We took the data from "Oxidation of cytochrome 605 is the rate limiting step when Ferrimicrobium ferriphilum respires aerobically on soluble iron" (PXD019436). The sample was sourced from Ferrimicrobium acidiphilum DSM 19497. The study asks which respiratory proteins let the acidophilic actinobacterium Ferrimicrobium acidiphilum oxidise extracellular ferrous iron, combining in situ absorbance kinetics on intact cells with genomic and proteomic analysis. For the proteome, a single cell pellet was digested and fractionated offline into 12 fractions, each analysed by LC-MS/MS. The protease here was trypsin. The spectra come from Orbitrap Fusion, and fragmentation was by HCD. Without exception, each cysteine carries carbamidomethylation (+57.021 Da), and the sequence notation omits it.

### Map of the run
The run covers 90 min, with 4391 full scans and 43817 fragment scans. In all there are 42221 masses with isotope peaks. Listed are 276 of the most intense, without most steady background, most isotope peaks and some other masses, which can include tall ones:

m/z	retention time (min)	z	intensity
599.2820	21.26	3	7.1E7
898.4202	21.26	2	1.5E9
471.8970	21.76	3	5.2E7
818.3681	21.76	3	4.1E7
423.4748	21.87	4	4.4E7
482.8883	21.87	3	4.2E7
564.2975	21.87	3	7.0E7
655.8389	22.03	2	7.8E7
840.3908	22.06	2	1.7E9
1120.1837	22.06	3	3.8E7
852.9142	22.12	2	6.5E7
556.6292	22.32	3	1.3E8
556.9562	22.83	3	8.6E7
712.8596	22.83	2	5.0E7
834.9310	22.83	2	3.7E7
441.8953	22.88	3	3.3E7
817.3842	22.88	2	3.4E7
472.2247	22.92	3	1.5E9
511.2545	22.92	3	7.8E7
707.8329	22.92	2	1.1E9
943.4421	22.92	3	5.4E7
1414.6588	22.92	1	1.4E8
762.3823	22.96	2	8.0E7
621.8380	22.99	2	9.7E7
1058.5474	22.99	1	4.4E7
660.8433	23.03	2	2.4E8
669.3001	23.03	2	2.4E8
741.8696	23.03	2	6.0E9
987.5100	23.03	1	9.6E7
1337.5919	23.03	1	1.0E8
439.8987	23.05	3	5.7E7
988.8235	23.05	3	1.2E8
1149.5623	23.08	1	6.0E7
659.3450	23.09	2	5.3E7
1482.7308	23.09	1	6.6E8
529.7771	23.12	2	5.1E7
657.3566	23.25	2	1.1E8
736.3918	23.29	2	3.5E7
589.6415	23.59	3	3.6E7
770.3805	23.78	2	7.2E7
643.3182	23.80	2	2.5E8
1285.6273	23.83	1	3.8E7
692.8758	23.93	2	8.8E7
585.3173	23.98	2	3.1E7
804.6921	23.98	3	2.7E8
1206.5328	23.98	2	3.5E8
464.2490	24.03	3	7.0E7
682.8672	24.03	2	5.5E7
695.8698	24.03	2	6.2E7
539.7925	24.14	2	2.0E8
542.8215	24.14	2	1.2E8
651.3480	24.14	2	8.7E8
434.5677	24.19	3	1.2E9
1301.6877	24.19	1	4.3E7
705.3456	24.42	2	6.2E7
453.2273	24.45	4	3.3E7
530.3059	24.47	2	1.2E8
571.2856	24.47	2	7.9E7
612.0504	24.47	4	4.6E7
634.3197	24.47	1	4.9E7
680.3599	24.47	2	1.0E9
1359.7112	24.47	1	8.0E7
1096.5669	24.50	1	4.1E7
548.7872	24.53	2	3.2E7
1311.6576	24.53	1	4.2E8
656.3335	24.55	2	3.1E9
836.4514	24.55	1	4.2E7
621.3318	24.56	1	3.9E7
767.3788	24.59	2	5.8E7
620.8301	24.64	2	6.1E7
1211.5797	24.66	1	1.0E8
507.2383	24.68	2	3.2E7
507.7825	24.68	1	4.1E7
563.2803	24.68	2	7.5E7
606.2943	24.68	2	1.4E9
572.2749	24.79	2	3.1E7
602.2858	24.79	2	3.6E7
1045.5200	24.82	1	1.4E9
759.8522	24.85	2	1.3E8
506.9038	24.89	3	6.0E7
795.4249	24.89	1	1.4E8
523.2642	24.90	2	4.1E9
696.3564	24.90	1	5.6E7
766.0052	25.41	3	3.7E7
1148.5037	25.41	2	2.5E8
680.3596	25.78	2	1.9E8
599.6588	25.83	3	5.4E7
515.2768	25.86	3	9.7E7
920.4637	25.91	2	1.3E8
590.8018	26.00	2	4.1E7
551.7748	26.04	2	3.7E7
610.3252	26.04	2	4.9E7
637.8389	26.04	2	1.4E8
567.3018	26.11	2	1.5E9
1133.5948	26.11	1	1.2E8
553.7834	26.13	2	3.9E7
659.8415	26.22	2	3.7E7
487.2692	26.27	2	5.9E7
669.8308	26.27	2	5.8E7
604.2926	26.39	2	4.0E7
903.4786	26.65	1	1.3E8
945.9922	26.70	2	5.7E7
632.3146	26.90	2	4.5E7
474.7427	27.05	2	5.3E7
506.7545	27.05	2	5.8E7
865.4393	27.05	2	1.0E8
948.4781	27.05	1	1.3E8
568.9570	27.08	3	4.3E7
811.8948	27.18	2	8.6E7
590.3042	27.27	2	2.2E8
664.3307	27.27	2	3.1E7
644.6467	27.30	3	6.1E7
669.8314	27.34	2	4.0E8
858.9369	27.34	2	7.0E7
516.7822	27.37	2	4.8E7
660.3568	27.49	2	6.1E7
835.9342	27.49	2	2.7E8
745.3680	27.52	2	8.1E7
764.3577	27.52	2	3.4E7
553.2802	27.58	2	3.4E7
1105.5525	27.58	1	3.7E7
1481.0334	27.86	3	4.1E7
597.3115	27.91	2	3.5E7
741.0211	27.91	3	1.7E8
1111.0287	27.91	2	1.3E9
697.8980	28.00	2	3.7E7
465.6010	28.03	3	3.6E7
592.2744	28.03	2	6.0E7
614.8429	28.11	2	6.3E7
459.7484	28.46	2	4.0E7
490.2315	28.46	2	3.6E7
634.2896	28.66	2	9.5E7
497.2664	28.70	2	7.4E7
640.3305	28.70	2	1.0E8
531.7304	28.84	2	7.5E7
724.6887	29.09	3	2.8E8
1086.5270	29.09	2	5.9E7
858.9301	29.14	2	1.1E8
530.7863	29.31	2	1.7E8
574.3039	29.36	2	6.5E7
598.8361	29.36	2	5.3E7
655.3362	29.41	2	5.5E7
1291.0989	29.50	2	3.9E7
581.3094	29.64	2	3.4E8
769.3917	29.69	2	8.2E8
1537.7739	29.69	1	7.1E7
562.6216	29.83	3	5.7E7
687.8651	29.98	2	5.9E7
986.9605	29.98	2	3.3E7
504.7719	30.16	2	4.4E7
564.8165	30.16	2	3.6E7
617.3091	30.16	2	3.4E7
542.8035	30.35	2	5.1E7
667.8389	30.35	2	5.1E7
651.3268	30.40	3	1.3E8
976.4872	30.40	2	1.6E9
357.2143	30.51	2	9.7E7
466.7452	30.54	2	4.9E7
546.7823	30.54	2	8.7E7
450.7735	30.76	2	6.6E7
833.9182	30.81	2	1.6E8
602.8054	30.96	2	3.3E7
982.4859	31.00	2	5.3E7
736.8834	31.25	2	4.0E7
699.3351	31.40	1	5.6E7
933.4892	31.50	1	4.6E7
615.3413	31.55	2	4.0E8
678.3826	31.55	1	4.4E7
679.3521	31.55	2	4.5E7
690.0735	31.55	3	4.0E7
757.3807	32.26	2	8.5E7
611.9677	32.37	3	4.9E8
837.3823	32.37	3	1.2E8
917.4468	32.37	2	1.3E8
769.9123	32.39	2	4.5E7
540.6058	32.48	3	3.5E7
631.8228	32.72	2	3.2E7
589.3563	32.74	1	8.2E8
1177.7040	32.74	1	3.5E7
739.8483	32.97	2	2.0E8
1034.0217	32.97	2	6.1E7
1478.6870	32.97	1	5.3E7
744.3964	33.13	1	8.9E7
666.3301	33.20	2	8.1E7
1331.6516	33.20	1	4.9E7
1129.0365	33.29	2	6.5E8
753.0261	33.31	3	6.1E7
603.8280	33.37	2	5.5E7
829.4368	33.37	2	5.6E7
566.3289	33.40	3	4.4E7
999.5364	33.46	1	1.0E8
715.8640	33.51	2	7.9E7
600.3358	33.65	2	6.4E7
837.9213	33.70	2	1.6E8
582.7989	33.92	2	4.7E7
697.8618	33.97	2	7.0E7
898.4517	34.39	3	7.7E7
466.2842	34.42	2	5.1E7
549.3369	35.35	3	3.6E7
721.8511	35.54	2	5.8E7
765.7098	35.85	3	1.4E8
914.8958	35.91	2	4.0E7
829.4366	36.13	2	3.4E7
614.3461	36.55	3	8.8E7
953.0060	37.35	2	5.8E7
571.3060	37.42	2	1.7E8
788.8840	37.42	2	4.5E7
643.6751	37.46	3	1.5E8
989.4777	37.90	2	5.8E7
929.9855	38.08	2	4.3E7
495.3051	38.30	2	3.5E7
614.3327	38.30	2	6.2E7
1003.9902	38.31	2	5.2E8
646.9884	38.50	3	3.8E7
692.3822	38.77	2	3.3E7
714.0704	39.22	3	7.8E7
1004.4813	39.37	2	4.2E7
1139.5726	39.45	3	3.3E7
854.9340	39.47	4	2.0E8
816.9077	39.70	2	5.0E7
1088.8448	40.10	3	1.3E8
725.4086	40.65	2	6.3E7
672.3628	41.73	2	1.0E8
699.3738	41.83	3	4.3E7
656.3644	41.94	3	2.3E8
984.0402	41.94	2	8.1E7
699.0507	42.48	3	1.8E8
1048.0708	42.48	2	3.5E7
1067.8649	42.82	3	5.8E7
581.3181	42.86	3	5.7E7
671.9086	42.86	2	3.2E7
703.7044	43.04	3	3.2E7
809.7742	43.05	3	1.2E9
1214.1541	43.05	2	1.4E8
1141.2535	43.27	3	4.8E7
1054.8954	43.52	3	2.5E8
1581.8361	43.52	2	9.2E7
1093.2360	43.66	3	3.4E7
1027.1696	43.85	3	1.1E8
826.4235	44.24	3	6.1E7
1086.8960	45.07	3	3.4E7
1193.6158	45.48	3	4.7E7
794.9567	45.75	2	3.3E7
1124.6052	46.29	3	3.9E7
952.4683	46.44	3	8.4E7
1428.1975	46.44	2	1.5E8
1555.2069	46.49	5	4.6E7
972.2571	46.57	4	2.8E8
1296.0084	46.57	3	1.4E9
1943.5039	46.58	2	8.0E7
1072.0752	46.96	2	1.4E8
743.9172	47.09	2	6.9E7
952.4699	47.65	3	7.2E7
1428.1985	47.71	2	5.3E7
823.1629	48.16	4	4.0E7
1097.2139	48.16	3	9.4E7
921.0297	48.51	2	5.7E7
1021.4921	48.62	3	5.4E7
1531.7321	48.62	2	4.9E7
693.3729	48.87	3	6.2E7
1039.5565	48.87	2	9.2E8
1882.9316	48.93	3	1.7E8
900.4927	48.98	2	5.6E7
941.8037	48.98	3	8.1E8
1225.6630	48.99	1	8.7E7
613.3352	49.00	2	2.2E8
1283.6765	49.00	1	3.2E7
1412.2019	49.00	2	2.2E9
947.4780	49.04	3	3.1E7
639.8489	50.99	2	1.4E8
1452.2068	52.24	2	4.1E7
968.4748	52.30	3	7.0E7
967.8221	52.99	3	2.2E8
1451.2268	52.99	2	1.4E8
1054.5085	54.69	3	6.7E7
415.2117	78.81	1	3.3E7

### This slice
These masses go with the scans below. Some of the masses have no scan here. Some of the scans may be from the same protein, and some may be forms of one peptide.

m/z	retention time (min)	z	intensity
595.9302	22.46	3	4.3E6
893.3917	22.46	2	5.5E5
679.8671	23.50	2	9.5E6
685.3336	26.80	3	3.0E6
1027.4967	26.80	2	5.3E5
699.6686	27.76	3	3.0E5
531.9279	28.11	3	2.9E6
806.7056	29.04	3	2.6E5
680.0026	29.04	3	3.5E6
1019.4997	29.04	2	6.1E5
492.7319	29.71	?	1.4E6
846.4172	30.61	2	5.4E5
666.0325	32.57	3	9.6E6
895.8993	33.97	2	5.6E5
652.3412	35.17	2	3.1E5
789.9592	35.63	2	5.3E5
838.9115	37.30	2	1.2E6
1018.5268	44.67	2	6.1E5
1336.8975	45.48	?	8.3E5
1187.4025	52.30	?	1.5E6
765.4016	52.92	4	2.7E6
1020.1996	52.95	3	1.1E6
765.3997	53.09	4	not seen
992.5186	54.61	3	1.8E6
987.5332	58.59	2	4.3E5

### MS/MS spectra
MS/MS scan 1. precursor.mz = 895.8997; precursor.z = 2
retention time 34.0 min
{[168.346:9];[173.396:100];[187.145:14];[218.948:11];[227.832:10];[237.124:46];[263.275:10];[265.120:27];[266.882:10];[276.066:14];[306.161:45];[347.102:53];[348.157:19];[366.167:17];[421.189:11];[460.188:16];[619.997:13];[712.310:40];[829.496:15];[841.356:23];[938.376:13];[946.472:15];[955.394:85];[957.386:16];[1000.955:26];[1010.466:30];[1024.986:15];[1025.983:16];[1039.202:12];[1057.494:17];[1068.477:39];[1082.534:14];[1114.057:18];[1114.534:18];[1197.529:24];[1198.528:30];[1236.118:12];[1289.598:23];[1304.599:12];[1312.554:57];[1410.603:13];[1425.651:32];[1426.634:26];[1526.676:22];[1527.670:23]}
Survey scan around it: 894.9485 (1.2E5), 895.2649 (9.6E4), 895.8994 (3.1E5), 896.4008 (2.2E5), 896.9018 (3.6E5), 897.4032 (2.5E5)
Plausible peptides:
- TYTLDEINQ[+0.9840]GYADMR (99%)
Source protein: Putative alcohol dehydrogenase D (adhD, A0A0D8FUA1)
Annotated peaks:
- y8, 955.39
- y11, 1312.55
- a2, 237.12
- y2, 306.16
- y6, 712.31
- y9, 1068.48
- y12, 1425.65
- y10 isotope, 1198.53
- b2, 265.12
- y10, 1197.53
- y13 isotope, 1527.67
- y7, 841.36
- y13, 1526.68
- b3-H2O, 348.16
- b3, 366.17
- y8-NH3, 938.38
- y3, 421.19

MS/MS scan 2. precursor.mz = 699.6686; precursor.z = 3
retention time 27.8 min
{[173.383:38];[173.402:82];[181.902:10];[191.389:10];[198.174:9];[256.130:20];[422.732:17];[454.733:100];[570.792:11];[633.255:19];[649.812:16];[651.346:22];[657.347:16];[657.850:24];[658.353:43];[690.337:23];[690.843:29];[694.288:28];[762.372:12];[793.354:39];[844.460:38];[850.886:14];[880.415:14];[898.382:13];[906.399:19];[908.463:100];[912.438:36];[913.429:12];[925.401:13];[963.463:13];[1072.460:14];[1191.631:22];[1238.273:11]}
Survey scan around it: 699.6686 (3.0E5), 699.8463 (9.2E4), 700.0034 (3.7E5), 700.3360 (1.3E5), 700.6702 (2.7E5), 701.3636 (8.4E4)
Plausible peptides: no peptide assigned

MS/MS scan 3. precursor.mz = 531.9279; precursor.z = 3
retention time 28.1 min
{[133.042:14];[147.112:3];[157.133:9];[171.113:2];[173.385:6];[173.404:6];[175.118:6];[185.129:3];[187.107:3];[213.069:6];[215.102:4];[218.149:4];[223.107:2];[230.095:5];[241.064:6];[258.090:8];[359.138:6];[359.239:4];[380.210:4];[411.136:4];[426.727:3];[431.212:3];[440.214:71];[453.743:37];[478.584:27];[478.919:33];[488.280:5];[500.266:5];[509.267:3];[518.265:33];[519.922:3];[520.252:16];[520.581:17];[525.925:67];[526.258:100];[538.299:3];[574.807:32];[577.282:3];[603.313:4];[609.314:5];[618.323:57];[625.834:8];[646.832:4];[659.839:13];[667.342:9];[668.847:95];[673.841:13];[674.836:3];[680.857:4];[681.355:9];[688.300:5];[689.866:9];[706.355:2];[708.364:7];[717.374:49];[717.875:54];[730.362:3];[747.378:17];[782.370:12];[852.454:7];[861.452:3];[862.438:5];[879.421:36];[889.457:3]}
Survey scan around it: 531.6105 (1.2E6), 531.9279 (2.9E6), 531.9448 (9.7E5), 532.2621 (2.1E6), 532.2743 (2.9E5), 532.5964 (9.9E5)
Plausible peptides:
- CPTSIEFRDELAR (99%)
Source protein: Long-chain-fatty-acid--CoA ligase (FEAC_01680, A0A0D8FYC7)
Annotated peaks:
- prec-NH3+++, 526.26
- y11++, 668.85
- prec-H2O+++, 525.93
- y10++, 618.32
- y12++ isotope, 717.88
- y12++, 717.37
- y7++, 453.74
- y12+++ isotope, 478.92
- y8++, 518.27
- y9++, 574.81
- y12+++, 478.58
- a1, 133.04
- y11-H2O++, 659.84
- internal LA-CO, 157.13
- b2, 258.09
- y12-H2O++, 708.36
- b3, 359.14
- y1, 175.12
- a2, 230.10
- y4, 488.28
- b6, 688.30
- y10-H2O++, 609.31
- y6++, 380.21
- y3, 359.24
- y5, 603.31
- internal LA, 185.13
- internal TSIE, 431.21
- y7-NH3, 889.46

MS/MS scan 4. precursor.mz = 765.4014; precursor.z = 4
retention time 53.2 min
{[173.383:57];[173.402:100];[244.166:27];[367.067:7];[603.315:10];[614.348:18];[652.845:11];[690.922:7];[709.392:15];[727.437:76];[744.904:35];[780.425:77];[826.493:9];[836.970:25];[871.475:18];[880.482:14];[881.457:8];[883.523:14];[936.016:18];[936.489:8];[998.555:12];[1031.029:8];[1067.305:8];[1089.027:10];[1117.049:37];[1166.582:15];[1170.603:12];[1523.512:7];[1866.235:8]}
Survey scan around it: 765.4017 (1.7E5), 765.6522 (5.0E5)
Plausible peptides:
- SLEGAAHLFAHAVLAALSEGDDGVLDAALPK (90%)
Source protein: Phosphate acyltransferase (plsX, A0A0D8FVR4)
Annotated peaks:
- b16++, 780.43
- y7, 727.44
- b23++, 1117.05
- b15++, 744.90
- y2, 244.17
- b17++, 836.97
- y6, 614.35
- b18-H2O++, 871.48
- b14++, 709.39
- b24++, 1166.58
- y9, 883.52
- b18++, 880.48
- y12, 1170.60
- y10, 998.56
- b13++, 652.85
- b12++, 603.32
- y8, 826.49
- b21++, 1031.03

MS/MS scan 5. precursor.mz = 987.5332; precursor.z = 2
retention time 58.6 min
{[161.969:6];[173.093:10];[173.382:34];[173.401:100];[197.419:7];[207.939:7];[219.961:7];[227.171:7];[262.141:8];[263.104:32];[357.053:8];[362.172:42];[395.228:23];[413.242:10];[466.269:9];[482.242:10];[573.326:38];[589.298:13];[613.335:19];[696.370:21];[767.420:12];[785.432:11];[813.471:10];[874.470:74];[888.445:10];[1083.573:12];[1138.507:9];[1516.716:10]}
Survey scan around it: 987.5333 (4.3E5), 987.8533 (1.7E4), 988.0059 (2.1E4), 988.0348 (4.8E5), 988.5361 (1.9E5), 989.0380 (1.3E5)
Plausible peptides:
- DFVLNPLSTLPGFPTLTAA (90%)
Source protein: Uncharacterized protein (FEAC_02000, A0A0D8FZ10)
Annotated peaks:
- y9, 874.47
- b3, 362.17
- y6, 573.33
- b2, 263.10
- internal PGFPTL, 613.34
- b5, 589.30
- b10-NH3, 1083.57
- internal PTLT, 413.24
- y3, 262.14

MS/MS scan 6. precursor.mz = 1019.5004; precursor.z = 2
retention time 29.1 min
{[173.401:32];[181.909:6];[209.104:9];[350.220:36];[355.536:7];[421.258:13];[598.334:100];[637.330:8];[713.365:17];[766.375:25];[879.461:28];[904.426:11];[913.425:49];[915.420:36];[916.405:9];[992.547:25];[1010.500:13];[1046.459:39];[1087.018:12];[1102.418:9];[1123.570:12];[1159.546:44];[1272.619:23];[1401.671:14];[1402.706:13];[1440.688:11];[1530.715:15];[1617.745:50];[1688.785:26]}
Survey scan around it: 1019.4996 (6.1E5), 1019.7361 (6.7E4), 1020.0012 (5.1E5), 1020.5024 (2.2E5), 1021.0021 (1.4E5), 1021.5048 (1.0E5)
Plausible peptides:
- IVHASEEILMSDDPASAPR (99%)
Source protein: Phosphate acyltransferase (plsX, A0A0D8FVR4)
Annotated peaks:
- y6, 598.33
- y15, 1617.75
- y17++, 913.43
- y11, 1159.55
- y10, 1046.46
- y9, 915.42
- b3, 350.22
- b8, 879.46
- y16, 1688.79
- b7, 766.38
- b9, 992.55
- y12, 1272.62
- y7, 713.37
- y14, 1530.72
- y13, 1401.67
- prec-H2O++, 1010.50
- b4, 421.26
- b13, 1440.69
- y17-H2O++, 904.43
- internal HA, 209.10
- b6, 637.33

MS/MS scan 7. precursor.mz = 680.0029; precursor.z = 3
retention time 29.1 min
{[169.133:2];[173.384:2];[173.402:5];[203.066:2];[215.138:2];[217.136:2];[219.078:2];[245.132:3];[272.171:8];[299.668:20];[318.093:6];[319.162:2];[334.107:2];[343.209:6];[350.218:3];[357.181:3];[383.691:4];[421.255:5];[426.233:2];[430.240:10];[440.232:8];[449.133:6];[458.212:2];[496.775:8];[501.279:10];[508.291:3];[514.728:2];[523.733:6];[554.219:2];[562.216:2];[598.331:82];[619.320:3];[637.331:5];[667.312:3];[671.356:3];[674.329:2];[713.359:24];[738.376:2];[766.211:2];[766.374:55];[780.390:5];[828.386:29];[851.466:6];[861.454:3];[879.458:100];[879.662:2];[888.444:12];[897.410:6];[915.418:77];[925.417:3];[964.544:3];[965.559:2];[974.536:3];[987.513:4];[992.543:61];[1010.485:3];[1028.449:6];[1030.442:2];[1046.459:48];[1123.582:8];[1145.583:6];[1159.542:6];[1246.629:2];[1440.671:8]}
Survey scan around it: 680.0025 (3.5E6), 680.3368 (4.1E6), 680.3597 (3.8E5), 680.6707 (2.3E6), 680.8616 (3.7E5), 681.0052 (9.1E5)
Same neutral mass as scan 6, at another charge and at about the same time. The peaks in common include scan 6's b8, b9, b13, y6, y7, y9, y10 and y11.
Plausible peptides:
- IVHASEEILMSDDPASAPR (99%)
Source protein: Phosphate acyltransferase (plsX, A0A0D8FVR4)
Annotated peaks:
- b8, 879.46
- y6, 598.33
- y9, 915.42
- b9, 992.54
- b7, 766.37
- y10, 1046.46
- y8, 828.39
- y7, 713.36
- y6++, 299.67
- y4, 430.24
- y5, 501.28
- b10, 1123.58
- b8++, 440.23
- b13, 1440.67
- y2, 272.17
- b9++, 496.78
- y10++, 523.73
- y11, 1159.54
- y9-H2O, 897.41
- y3, 343.21
- y10-H2O, 1028.45
- internal MSDD, 449.13
- internal SDD, 318.09
- a8, 851.47
- b6, 637.33
- b4, 421.26
- b7++, 383.69
- b8-H2O, 861.45
- b3, 350.22
- internal LM, 245.13
- b9-H2O, 974.54
- a9, 964.54
- b5, 508.29
- y7++, 357.18
- b6-H2O, 619.32
- internal MS, 219.08
- y9++, 458.21
- prec-NH3+++, 674.33
- internal LM-CO, 217.14
- internal MSD, 334.11
- y10-H2O++, 514.73
- a7, 738.38
- internal SD, 203.07

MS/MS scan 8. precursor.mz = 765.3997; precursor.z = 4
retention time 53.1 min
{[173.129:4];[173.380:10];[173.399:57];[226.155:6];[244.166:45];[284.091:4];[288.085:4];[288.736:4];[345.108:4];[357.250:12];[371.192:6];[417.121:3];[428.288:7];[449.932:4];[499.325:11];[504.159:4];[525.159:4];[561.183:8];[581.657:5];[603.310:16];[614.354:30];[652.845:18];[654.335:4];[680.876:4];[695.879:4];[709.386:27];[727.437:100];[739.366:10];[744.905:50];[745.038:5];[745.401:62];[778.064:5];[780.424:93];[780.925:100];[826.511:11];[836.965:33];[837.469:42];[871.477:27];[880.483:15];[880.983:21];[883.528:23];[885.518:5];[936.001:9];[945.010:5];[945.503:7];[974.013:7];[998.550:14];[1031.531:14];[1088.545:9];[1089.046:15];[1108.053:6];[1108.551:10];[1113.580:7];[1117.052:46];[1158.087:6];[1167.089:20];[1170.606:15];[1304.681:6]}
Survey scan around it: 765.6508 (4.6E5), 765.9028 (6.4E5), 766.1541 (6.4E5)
The same precursor as scan 4 and at about the same time. The peaks in common include that scan's b23++, y2, y6, y7, y8, y9, y10 and y12.
Plausible peptides:
- SLEGAAHLFAHAVLAALSEGDDGVLDAALPK (99%)
Source protein: Phosphate acyltransferase (plsX, A0A0D8FVR4)
Annotated peaks:
- b16++ isotope, 780.93
- y7, 727.44
- b16++, 780.42
- b15++ isotope, 745.40
- b15++, 744.91
- b23++, 1117.05
- y2, 244.17
- b17++ isotope, 837.47
- b17++, 836.97
- y6, 614.35
- b18-H2O++, 871.48
- b14++, 709.39
- y9, 883.53
- b18++ isotope, 880.98
- b13++, 652.85
- b12++, 603.31
- b22++ isotope, 1089.05
- y12, 1170.61
- b18++, 880.48
- y10, 998.55
- y3, 357.25
- y5, 499.33
- y8, 826.51
- b23-H2O++ isotope, 1108.55
- b22++, 1088.55
- b19-H2O++, 936.00
- y11, 1113.58
- y4, 428.29
- y2-H2O, 226.16
- b13, 1304.68
- b23-H2O++, 1108.05
- internal LEGA, 371.19
- b23+++, 745.04
- b19++, 945.01
- b24+++, 778.06
- internal GDD, 288.09
- a2, 173.13
- internal GDDG, 345.11

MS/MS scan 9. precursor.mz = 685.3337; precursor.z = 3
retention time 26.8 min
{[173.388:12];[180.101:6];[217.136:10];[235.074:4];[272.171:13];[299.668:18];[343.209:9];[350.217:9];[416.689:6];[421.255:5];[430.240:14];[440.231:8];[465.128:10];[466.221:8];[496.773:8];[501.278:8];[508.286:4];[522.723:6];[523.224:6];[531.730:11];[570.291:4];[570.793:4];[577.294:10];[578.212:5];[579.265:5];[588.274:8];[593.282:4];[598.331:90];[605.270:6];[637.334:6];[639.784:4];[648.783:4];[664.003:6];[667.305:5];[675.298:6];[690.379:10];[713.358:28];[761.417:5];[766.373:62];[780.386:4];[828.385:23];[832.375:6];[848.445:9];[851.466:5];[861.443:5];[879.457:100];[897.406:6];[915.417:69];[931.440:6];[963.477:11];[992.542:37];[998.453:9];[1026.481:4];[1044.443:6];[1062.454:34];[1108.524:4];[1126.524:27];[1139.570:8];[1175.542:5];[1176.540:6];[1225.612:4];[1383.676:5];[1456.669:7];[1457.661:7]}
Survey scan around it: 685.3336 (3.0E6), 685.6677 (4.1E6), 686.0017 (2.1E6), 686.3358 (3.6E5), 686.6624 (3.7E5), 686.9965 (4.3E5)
Compared with scan 7, this peptide measures about 15.99 Da heavier. Shared peaks include scan 7's y3, y4, y5, y6, y6++, y7, y8 and y9. Shifted by that mass, divided by the ion's charge: that scan's b10 to 1139.57, b13 to 1456.67, y10 to 1062.45, y10++ to 531.73, y11 to 1175.54.
Plausible peptides:
- IVHASEEILM[+15.9949]SDDPASAPR (99%)
Source protein: Phosphate acyltransferase (plsX, A0A0D8FVR4)
Annotated peaks:
- b8, 879.46
- y6, 598.33
- y9, 915.42
- b7, 766.37
- b9, 992.54
- y10, 1062.45
- y7, 713.36
- y8, 828.39
- y6++, 299.67
- y4, 430.24
- y2, 272.17
- y10++, 531.73
- internal M[+15.9949]SDD, 465.13
- y10-CH4SO, 998.45
- y3, 343.21
- b3, 350.22
- b9++, 496.77
- y5, 501.28
- y11++, 588.27
- b10, 1139.57
- b8++, 440.23
- b13 isotope, 1457.66
- b13, 1456.67
- prec-CH4SO+++, 664.00
- b18-H2O++, 931.44
- y10-H2O, 1044.44
- y10-H2O++ isotope, 523.22
- b6, 637.33
- y11 isotope, 1176.54
- y9-H2O, 897.41
- y10-H2O++, 522.72
- y11, 1175.54
- a8, 851.47
- y11-H2O++, 579.27
- b4, 421.26
- b8-H2O, 861.44
- b10++ isotope, 570.79
- b5, 508.29
- internal M[+15.9949]S, 235.07
- b10++, 570.29

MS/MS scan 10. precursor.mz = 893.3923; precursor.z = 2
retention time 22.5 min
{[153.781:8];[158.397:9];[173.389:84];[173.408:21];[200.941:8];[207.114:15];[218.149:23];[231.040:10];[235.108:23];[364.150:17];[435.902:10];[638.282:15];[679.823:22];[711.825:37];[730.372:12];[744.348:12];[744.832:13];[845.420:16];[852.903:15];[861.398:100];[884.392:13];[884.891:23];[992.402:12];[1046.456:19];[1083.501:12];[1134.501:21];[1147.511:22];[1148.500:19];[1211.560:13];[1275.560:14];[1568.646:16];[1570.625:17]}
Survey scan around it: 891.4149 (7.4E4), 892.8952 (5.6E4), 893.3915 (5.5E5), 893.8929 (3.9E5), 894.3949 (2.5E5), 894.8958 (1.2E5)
Plausible peptides:
- AYEFGATHDAASM[+15.9949]AEAK (99%)
Source protein: Putative alcohol dehydrogenase D (adhD, A0A0D8FUA1)
Annotated peaks:
- prec-CH4SO++, 861.40
- y14++, 711.83
- prec-NH3++, 884.89
- y2, 218.15
- b2, 235.11
- y11, 1147.51
- y14-CH4SO++, 679.82
- b11, 1134.50
- y10, 1046.46
- b3, 364.15
- b15, 1568.65
- a2, 207.11
- y13++, 638.28
- y13, 1275.56
- prec-H2O++, 884.39
- y13-CH4SO, 1211.56
- y11-CH4SO, 1083.50
- b9, 992.40
- y8-CH4SO, 730.37

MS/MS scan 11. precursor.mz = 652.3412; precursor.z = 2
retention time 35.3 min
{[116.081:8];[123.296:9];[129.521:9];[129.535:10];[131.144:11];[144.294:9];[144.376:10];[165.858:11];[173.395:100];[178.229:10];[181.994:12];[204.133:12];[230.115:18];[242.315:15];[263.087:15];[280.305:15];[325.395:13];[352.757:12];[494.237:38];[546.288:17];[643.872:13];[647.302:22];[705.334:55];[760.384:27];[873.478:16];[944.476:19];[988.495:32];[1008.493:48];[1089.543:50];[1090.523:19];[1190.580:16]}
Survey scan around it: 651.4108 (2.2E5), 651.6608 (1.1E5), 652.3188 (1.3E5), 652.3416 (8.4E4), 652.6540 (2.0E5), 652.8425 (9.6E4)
Plausible peptides:
- LTTDLLDRIDE (99%)
Source protein: General stress protein 69 (yhdN2, A0A0D8FV13)
Annotated peaks:
- y9, 1089.54
- y8, 988.50
- y6, 760.38
- y5, 647.30
- y10, 1190.58
- y2, 263.09

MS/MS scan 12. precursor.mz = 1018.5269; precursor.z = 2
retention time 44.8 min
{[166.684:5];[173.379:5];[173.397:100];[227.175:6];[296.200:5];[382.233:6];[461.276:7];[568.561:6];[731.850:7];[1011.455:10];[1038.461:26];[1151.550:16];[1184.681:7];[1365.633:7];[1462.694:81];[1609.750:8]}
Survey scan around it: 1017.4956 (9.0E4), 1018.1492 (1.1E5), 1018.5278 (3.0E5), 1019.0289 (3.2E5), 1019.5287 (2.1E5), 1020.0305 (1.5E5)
Plausible peptides:
- IISLFPDVLGTYGDQGNAR (90%)
Source protein: Lipid II isoglutaminyl synthase (glutamine-hydrolyzing) subunit GatD (cobQ1, A0A0D8FWT6)
Annotated peaks:
- y14, 1462.69
- y10, 1038.46
- y11, 1151.55
- y15, 1609.75
- y13, 1365.63
- internal ISLF, 461.28
- y14++, 731.85
- b2, 227.18
- b3-H2O, 296.20

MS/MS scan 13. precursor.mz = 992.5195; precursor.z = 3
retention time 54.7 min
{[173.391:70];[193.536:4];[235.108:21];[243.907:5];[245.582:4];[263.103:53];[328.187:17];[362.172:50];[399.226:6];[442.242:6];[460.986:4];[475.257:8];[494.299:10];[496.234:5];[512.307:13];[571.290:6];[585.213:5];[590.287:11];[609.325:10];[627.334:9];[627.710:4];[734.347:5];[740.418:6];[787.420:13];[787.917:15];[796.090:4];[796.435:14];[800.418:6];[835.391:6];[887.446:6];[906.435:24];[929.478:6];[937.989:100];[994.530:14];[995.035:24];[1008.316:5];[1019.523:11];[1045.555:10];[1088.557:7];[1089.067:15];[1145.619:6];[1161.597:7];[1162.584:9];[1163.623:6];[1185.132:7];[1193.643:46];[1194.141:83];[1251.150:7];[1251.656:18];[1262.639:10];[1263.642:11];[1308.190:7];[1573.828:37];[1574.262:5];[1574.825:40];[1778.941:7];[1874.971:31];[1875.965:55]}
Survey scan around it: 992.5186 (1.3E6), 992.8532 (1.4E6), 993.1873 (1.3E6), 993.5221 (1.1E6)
Plausible peptides:
- DFVLN[+0.9840]PLSTLPGFPTLTAAIATYEHASK (98%)
Source protein: Uncharacterized protein (FEAC_02000, A0A0D8FZ10)
Annotated peaks:
- y18++, 937.99
- y23++ isotope, 1194.14
- y18 isotope, 1875.97
- b2, 263.10
- b3, 362.17
- y23++, 1193.64
- y15 isotope, 1574.83
- y15, 1573.83
- y18, 1874.97
- y19++ isotope, 995.04
- y8, 906.44
- a2, 235.11
- y24++ isotope, 1251.66
- internal VLN[+0.9840], 328.19
- y15++ isotope, 787.92
- y21++ isotope, 1089.07
- y19++, 994.53
- internal PLSTL, 512.31
- y15++, 787.42
- y12 isotope, 1263.64
- y9, 1019.52
- b5, 590.29
- y12, 1262.64
- b4, 475.26
- y11, 1161.60
- y24++, 1251.15
- y21++, 1088.56
- y23-NH3++, 1185.13
- y4, 442.24
- y7, 835.39
- b7, 800.42
- y18-NH3++, 929.48
- internal PLST, 399.23
- b8, 887.45
- y5, 571.29
- y6, 734.35

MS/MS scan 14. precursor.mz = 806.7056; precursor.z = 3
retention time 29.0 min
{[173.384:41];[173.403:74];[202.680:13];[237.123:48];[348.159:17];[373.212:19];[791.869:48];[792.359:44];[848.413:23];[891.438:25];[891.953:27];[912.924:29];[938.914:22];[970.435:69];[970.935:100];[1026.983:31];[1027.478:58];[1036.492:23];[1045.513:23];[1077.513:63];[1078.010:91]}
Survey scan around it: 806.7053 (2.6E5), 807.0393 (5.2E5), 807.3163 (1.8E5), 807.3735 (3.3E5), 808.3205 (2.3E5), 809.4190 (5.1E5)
Plausible peptides:
- TYTLDEINQGYADM[+15.9949]RDGANVR (90%)
Source protein: Putative alcohol dehydrogenase D (adhD, A0A0D8FUA1)
Annotated peaks:
- y17++ isotope, 970.94
- y19++ isotope, 1078.01
- y17++, 970.44
- y19++, 1077.51
- y18++ isotope, 1027.48
- a2, 237.12
- y14++, 791.87
- y18++, 1026.98
- y16++, 912.92
- y15++, 848.41
- y19-CH4SO++, 1045.51
- b3-H2O, 348.16

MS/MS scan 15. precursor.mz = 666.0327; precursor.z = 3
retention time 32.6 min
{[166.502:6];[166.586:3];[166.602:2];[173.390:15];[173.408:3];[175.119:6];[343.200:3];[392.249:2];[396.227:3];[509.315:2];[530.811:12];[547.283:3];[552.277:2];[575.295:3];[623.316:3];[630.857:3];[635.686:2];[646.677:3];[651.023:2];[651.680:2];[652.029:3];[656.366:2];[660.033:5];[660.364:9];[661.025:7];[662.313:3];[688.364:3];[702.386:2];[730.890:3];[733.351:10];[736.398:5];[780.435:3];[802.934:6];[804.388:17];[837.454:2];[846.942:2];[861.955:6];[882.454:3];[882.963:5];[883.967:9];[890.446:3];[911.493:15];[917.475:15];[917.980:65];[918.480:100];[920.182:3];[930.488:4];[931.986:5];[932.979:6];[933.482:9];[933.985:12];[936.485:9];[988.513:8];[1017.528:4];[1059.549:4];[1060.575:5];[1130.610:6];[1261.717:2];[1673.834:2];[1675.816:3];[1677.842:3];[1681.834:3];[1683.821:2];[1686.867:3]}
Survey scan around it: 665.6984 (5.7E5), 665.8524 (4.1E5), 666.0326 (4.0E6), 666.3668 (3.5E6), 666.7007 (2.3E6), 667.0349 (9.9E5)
Plausible peptides: unassigned
Part of the spectrum fits: ASIAALAADAEATR, 2+, precursor 665.85. Ions: y1 175.12, b4 343.20, y5 547.28, y6 662.31, y7 733.35, y8 804.39, y9 917.48, y11 1059.55

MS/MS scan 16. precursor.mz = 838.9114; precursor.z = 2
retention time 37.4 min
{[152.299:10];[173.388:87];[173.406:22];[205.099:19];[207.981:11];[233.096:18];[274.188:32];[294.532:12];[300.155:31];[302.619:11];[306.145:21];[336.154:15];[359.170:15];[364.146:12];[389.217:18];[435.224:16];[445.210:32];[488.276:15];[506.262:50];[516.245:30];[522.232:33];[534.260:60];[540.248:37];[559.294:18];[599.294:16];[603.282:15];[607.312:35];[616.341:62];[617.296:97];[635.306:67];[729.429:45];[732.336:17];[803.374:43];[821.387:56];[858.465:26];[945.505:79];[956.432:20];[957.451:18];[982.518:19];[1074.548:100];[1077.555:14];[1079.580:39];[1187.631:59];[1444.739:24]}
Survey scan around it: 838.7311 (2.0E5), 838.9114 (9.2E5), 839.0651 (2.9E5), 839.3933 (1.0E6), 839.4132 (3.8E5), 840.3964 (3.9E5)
Plausible peptides:
- TMEQLESQ[+0.9840]LGAVDVR (99%)
Source protein: General stress protein 69 (yhdN2, A0A0D8FV13)
Annotated peaks:
- y10, 1074.55
- y9, 945.51
- y6, 616.34
- y11, 1187.63
- y7, 729.43
- y2, 274.19
- internal Q[+0.9840]LG, 300.16
- y8, 858.47
- y13, 1444.74
- a2, 205.10
- y3, 389.22
- b2, 233.10
- b6, 732.34
- b5, 603.28
- y4, 488.28

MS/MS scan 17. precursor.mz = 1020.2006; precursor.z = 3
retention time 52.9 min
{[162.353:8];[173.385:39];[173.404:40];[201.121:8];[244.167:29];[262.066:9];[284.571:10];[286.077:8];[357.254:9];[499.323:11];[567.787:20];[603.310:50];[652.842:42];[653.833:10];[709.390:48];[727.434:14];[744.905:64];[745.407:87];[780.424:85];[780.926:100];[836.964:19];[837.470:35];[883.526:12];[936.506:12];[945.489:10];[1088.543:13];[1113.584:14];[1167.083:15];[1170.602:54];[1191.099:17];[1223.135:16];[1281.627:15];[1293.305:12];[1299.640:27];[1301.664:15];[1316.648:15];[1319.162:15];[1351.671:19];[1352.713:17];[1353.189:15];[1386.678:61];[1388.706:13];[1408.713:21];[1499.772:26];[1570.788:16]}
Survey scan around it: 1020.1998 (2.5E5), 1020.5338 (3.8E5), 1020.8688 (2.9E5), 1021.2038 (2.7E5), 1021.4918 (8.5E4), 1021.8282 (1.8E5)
The same neutral mass as scan 4, at another charge and at about the same time. Shared peaks include that scan's b14++, b15++, b16++, b17++, y2, y7, y9 and y12.
Plausible peptides:
- SLEGAAHLFAHAVLAALSEGDDGVLDAALPK (99%)
Source protein: Phosphate acyltransferase (plsX, A0A0D8FVR4)
Annotated peaks:
- b16++ isotope, 780.93
- b15++ isotope, 745.41
- b16++, 780.42
- b15++, 744.91
- y14, 1386.68
- y12, 1170.60
- b12++, 603.31
- b14++, 709.39
- b13++, 652.84
- b17++ isotope, 837.47
- y2, 244.17
- y13, 1299.64
- y15, 1499.77
- b11++, 567.79
- b17++, 836.96
- b28++, 1351.67
- y16, 1570.79
- b25++, 1223.14
- y13-H2O, 1281.63
- y7, 727.43
- y11, 1113.58
- b22++, 1088.54
- y9, 883.53
- y5, 499.32
- y3, 357.25
- b2, 201.12

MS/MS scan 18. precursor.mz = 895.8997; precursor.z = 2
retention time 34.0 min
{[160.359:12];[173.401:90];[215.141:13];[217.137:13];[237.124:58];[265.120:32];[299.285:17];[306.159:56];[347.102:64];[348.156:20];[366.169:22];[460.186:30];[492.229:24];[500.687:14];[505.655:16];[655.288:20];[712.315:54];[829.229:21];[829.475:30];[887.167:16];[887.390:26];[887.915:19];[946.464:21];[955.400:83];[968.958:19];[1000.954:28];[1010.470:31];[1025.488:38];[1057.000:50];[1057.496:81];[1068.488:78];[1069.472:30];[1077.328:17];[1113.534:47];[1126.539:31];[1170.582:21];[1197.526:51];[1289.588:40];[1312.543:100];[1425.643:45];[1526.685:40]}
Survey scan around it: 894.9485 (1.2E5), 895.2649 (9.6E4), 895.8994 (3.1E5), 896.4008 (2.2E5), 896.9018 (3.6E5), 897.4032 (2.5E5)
The same precursor as scan 1 and at about the same time. Shared peaks include that scan's y2, y6, y8, y9, y10, y11, y12 and y13.
Plausible peptides:
- TYTLDEINQ[+0.9840]GYADMR (70%)
- TYTLDEIN[+0.9840]QGYADMR (25%)
Too few site-determining ions to place the modification firmly.
Source protein: Putative alcohol dehydrogenase D (adhD, A0A0D8FUA1)
Annotated peaks (top candidate):
- y11, 1312.54
- y8, 955.40
- y9, 1068.49
- a2, 237.12
- y2, 306.16
- y6, 712.32
- y10, 1197.53
- y12, 1425.64
- y13, 1526.69
- b2, 265.12
- prec-NH3++, 887.39
- y4, 492.23
- b3, 366.17
- y5, 655.29
- b3-H2O, 348.16
- internal TL, 215.14

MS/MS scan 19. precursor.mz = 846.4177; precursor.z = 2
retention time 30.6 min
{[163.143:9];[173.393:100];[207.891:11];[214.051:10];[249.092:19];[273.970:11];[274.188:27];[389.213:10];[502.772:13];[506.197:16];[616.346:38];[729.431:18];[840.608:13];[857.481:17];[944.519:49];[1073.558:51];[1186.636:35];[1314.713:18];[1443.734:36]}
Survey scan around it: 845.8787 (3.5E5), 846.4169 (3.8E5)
Compared with scan 16, the neutral mass is about 15.01 Da heavier. Shared peaks include scan 16's y2, y3, y6 and y7.
Plausible peptides:
- TM[+15.9949]EQLESQLGAVDVR (99%)
Source protein: General stress protein 69 (yhdN2, A0A0D8FV13)
Annotated peaks:
- y10, 1073.56
- y9, 944.52
- y6, 616.35
- y13, 1443.73
- y11, 1186.64
- y2, 274.19
- b2, 249.09
- y12, 1314.71
- y7, 729.43
- y8, 857.48
- b4, 506.20
- y3, 389.21

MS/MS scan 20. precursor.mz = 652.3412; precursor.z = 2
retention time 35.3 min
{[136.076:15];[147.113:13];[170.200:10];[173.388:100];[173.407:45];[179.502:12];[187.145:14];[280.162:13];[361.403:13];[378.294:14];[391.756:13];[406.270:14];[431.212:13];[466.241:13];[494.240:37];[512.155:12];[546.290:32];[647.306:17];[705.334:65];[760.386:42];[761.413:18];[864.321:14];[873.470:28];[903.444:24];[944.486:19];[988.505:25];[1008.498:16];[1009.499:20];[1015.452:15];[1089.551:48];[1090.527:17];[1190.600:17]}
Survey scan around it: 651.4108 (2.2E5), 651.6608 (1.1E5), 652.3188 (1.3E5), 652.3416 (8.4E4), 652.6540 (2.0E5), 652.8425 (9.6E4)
Same precursor as scan 11 and at about the same time. Shared peaks include scan 11's y5, y6, y8, y9 and y10.
Plausible peptides:
- LTTDLLDRIDE (99%)
Source protein: General stress protein 69 (yhdN2, A0A0D8FV13)
Annotated peaks:
- y9, 1089.55
- y6, 760.39
- y7, 873.47
- y8, 988.51
- y10, 1190.60
- y5, 647.31
- a2, 187.15
- b4, 431.21

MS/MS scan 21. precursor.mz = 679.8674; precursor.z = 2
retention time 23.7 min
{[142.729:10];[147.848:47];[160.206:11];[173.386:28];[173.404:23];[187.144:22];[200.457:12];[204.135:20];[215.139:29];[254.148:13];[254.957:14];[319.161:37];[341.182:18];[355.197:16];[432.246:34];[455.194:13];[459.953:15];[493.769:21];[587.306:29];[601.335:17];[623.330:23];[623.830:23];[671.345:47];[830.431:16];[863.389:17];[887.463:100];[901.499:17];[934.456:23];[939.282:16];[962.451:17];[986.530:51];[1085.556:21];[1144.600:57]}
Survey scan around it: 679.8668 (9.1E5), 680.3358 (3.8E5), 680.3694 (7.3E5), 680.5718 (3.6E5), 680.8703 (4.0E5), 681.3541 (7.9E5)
Plausible peptides: no confident match

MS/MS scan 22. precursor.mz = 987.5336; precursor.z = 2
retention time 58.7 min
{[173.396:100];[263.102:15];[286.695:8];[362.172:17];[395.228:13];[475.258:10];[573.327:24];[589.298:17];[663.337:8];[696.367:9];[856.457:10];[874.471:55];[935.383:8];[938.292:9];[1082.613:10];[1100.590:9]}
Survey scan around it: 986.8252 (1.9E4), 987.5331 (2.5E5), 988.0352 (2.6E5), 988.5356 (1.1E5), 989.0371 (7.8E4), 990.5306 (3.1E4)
The same precursor as scan 5 and at about the same time. Shared peaks include scan 5's b2, b3, b5, y6 and y9.
Plausible peptides:
- DFVLNPLSTLPGFPTLTAA (90%)
Source protein: Uncharacterized protein (FEAC_02000, A0A0D8FZ10)
Annotated peaks:
- y9, 874.47
- y6, 573.33
- b3, 362.17
- b5, 589.30
- b2, 263.10
- y9-H2O, 856.46
- b4, 475.26
- b10, 1100.59

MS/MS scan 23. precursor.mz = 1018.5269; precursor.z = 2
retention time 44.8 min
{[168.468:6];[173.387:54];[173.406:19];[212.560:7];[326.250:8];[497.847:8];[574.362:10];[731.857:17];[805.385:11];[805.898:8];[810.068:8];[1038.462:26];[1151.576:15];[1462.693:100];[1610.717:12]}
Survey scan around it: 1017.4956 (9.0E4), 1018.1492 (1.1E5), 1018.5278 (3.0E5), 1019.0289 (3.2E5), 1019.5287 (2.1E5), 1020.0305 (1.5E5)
The same precursor as scan 12 and at about the same time. Shared peaks include that scan's y10, y14 and y14++.
Plausible peptides:
- IISLFPDVLGTYGDQGNAR (60%)
Source protein: Lipid II isoglutaminyl synthase (glutamine-hydrolyzing) subunit GatD (cobQ1, A0A0D8FWT6), if the peptide is right
Annotated peaks:
- y14, 1462.69
- y10, 1038.46
- y14++, 731.86
- y15++, 805.39
- b5, 574.36

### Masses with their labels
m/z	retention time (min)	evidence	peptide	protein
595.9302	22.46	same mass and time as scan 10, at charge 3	AYEFGATHDAASM[+15.9949]AEAK	adhD
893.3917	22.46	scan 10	AYEFGATHDAASM[+15.9949]AEAK	adhD
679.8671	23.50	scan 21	unknown	-
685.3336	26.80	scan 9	IVHASEEILM[+15.9949]SDDPASAPR	plsX
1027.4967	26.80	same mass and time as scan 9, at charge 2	IVHASEEILM[+15.9949]SDDPASAPR	plsX
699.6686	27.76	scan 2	unknown	-
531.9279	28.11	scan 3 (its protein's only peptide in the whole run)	CPTSIEFRDELAR	Long-chain-fatty-acid--CoA ligase (A0A0D8FYC7) (rests on one peptide)
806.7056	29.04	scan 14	TYTLDEINQGYADM[+15.9949]RDGANVR	adhD
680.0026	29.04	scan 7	IVHASEEILMSDDPASAPR	plsX
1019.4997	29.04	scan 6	IVHASEEILMSDDPASAPR	plsX
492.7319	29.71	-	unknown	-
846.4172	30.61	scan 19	TM[+15.9949]EQLESQLGAVDVR	yhdN2
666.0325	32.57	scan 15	unknown	-
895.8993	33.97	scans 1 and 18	TYTLDEINQ[+0.9840]GYADMR	adhD
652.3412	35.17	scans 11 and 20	LTTDLLDRIDE	yhdN2
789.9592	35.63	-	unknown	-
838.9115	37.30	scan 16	TMEQLESQ[+0.9840]LGAVDVR	yhdN2
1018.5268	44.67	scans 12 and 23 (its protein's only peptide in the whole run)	IISLFPDVLGTYGDQGNAR	cobQ1 (rests on one peptide)
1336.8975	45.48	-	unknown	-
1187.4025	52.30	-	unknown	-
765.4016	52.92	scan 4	SLEGAAHLFAHAVLAALSEGDDGVLDAALPK	plsX
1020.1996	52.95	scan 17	SLEGAAHLFAHAVLAALSEGDDGVLDAALPK	plsX
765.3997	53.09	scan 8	SLEGAAHLFAHAVLAALSEGDDGVLDAALPK	plsX
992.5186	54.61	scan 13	DFVLN[+0.9840]PLSTLPGFPTLTAAIATYEHASK	Uncharacterized protein (A0A0D8FZ10)
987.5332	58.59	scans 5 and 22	DFVLNPLSTLPGFPTLTAA	Uncharacterized protein (A0A0D8FZ10)

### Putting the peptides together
- Scans 1, 10, 14 and 18: 3 peptides of Putative alcohol dehydrogenase D (adhD, A0A0D8FUA1). These scans cover residues 225-241 and 343-363 of its 370 residues.
- Scans 4, 6, 7, 8, 9 and 17: 2 peptides of Phosphate acyltransferase (plsX, A0A0D8FVR4). These scans cover residues 53-71 and 232-262 of its 327 residues.
- Scans 5, 13 and 22: 2 peptides of Uncharacterized protein (FEAC_02000, A0A0D8FZ10). These scans cover residues 118-145 of its 333 residues.
- Scans 11, 16, 19 and 20: 2 peptides of General stress protein 69 (yhdN2, A0A0D8FV13). These scans cover residues 294-319 of its 350 residues.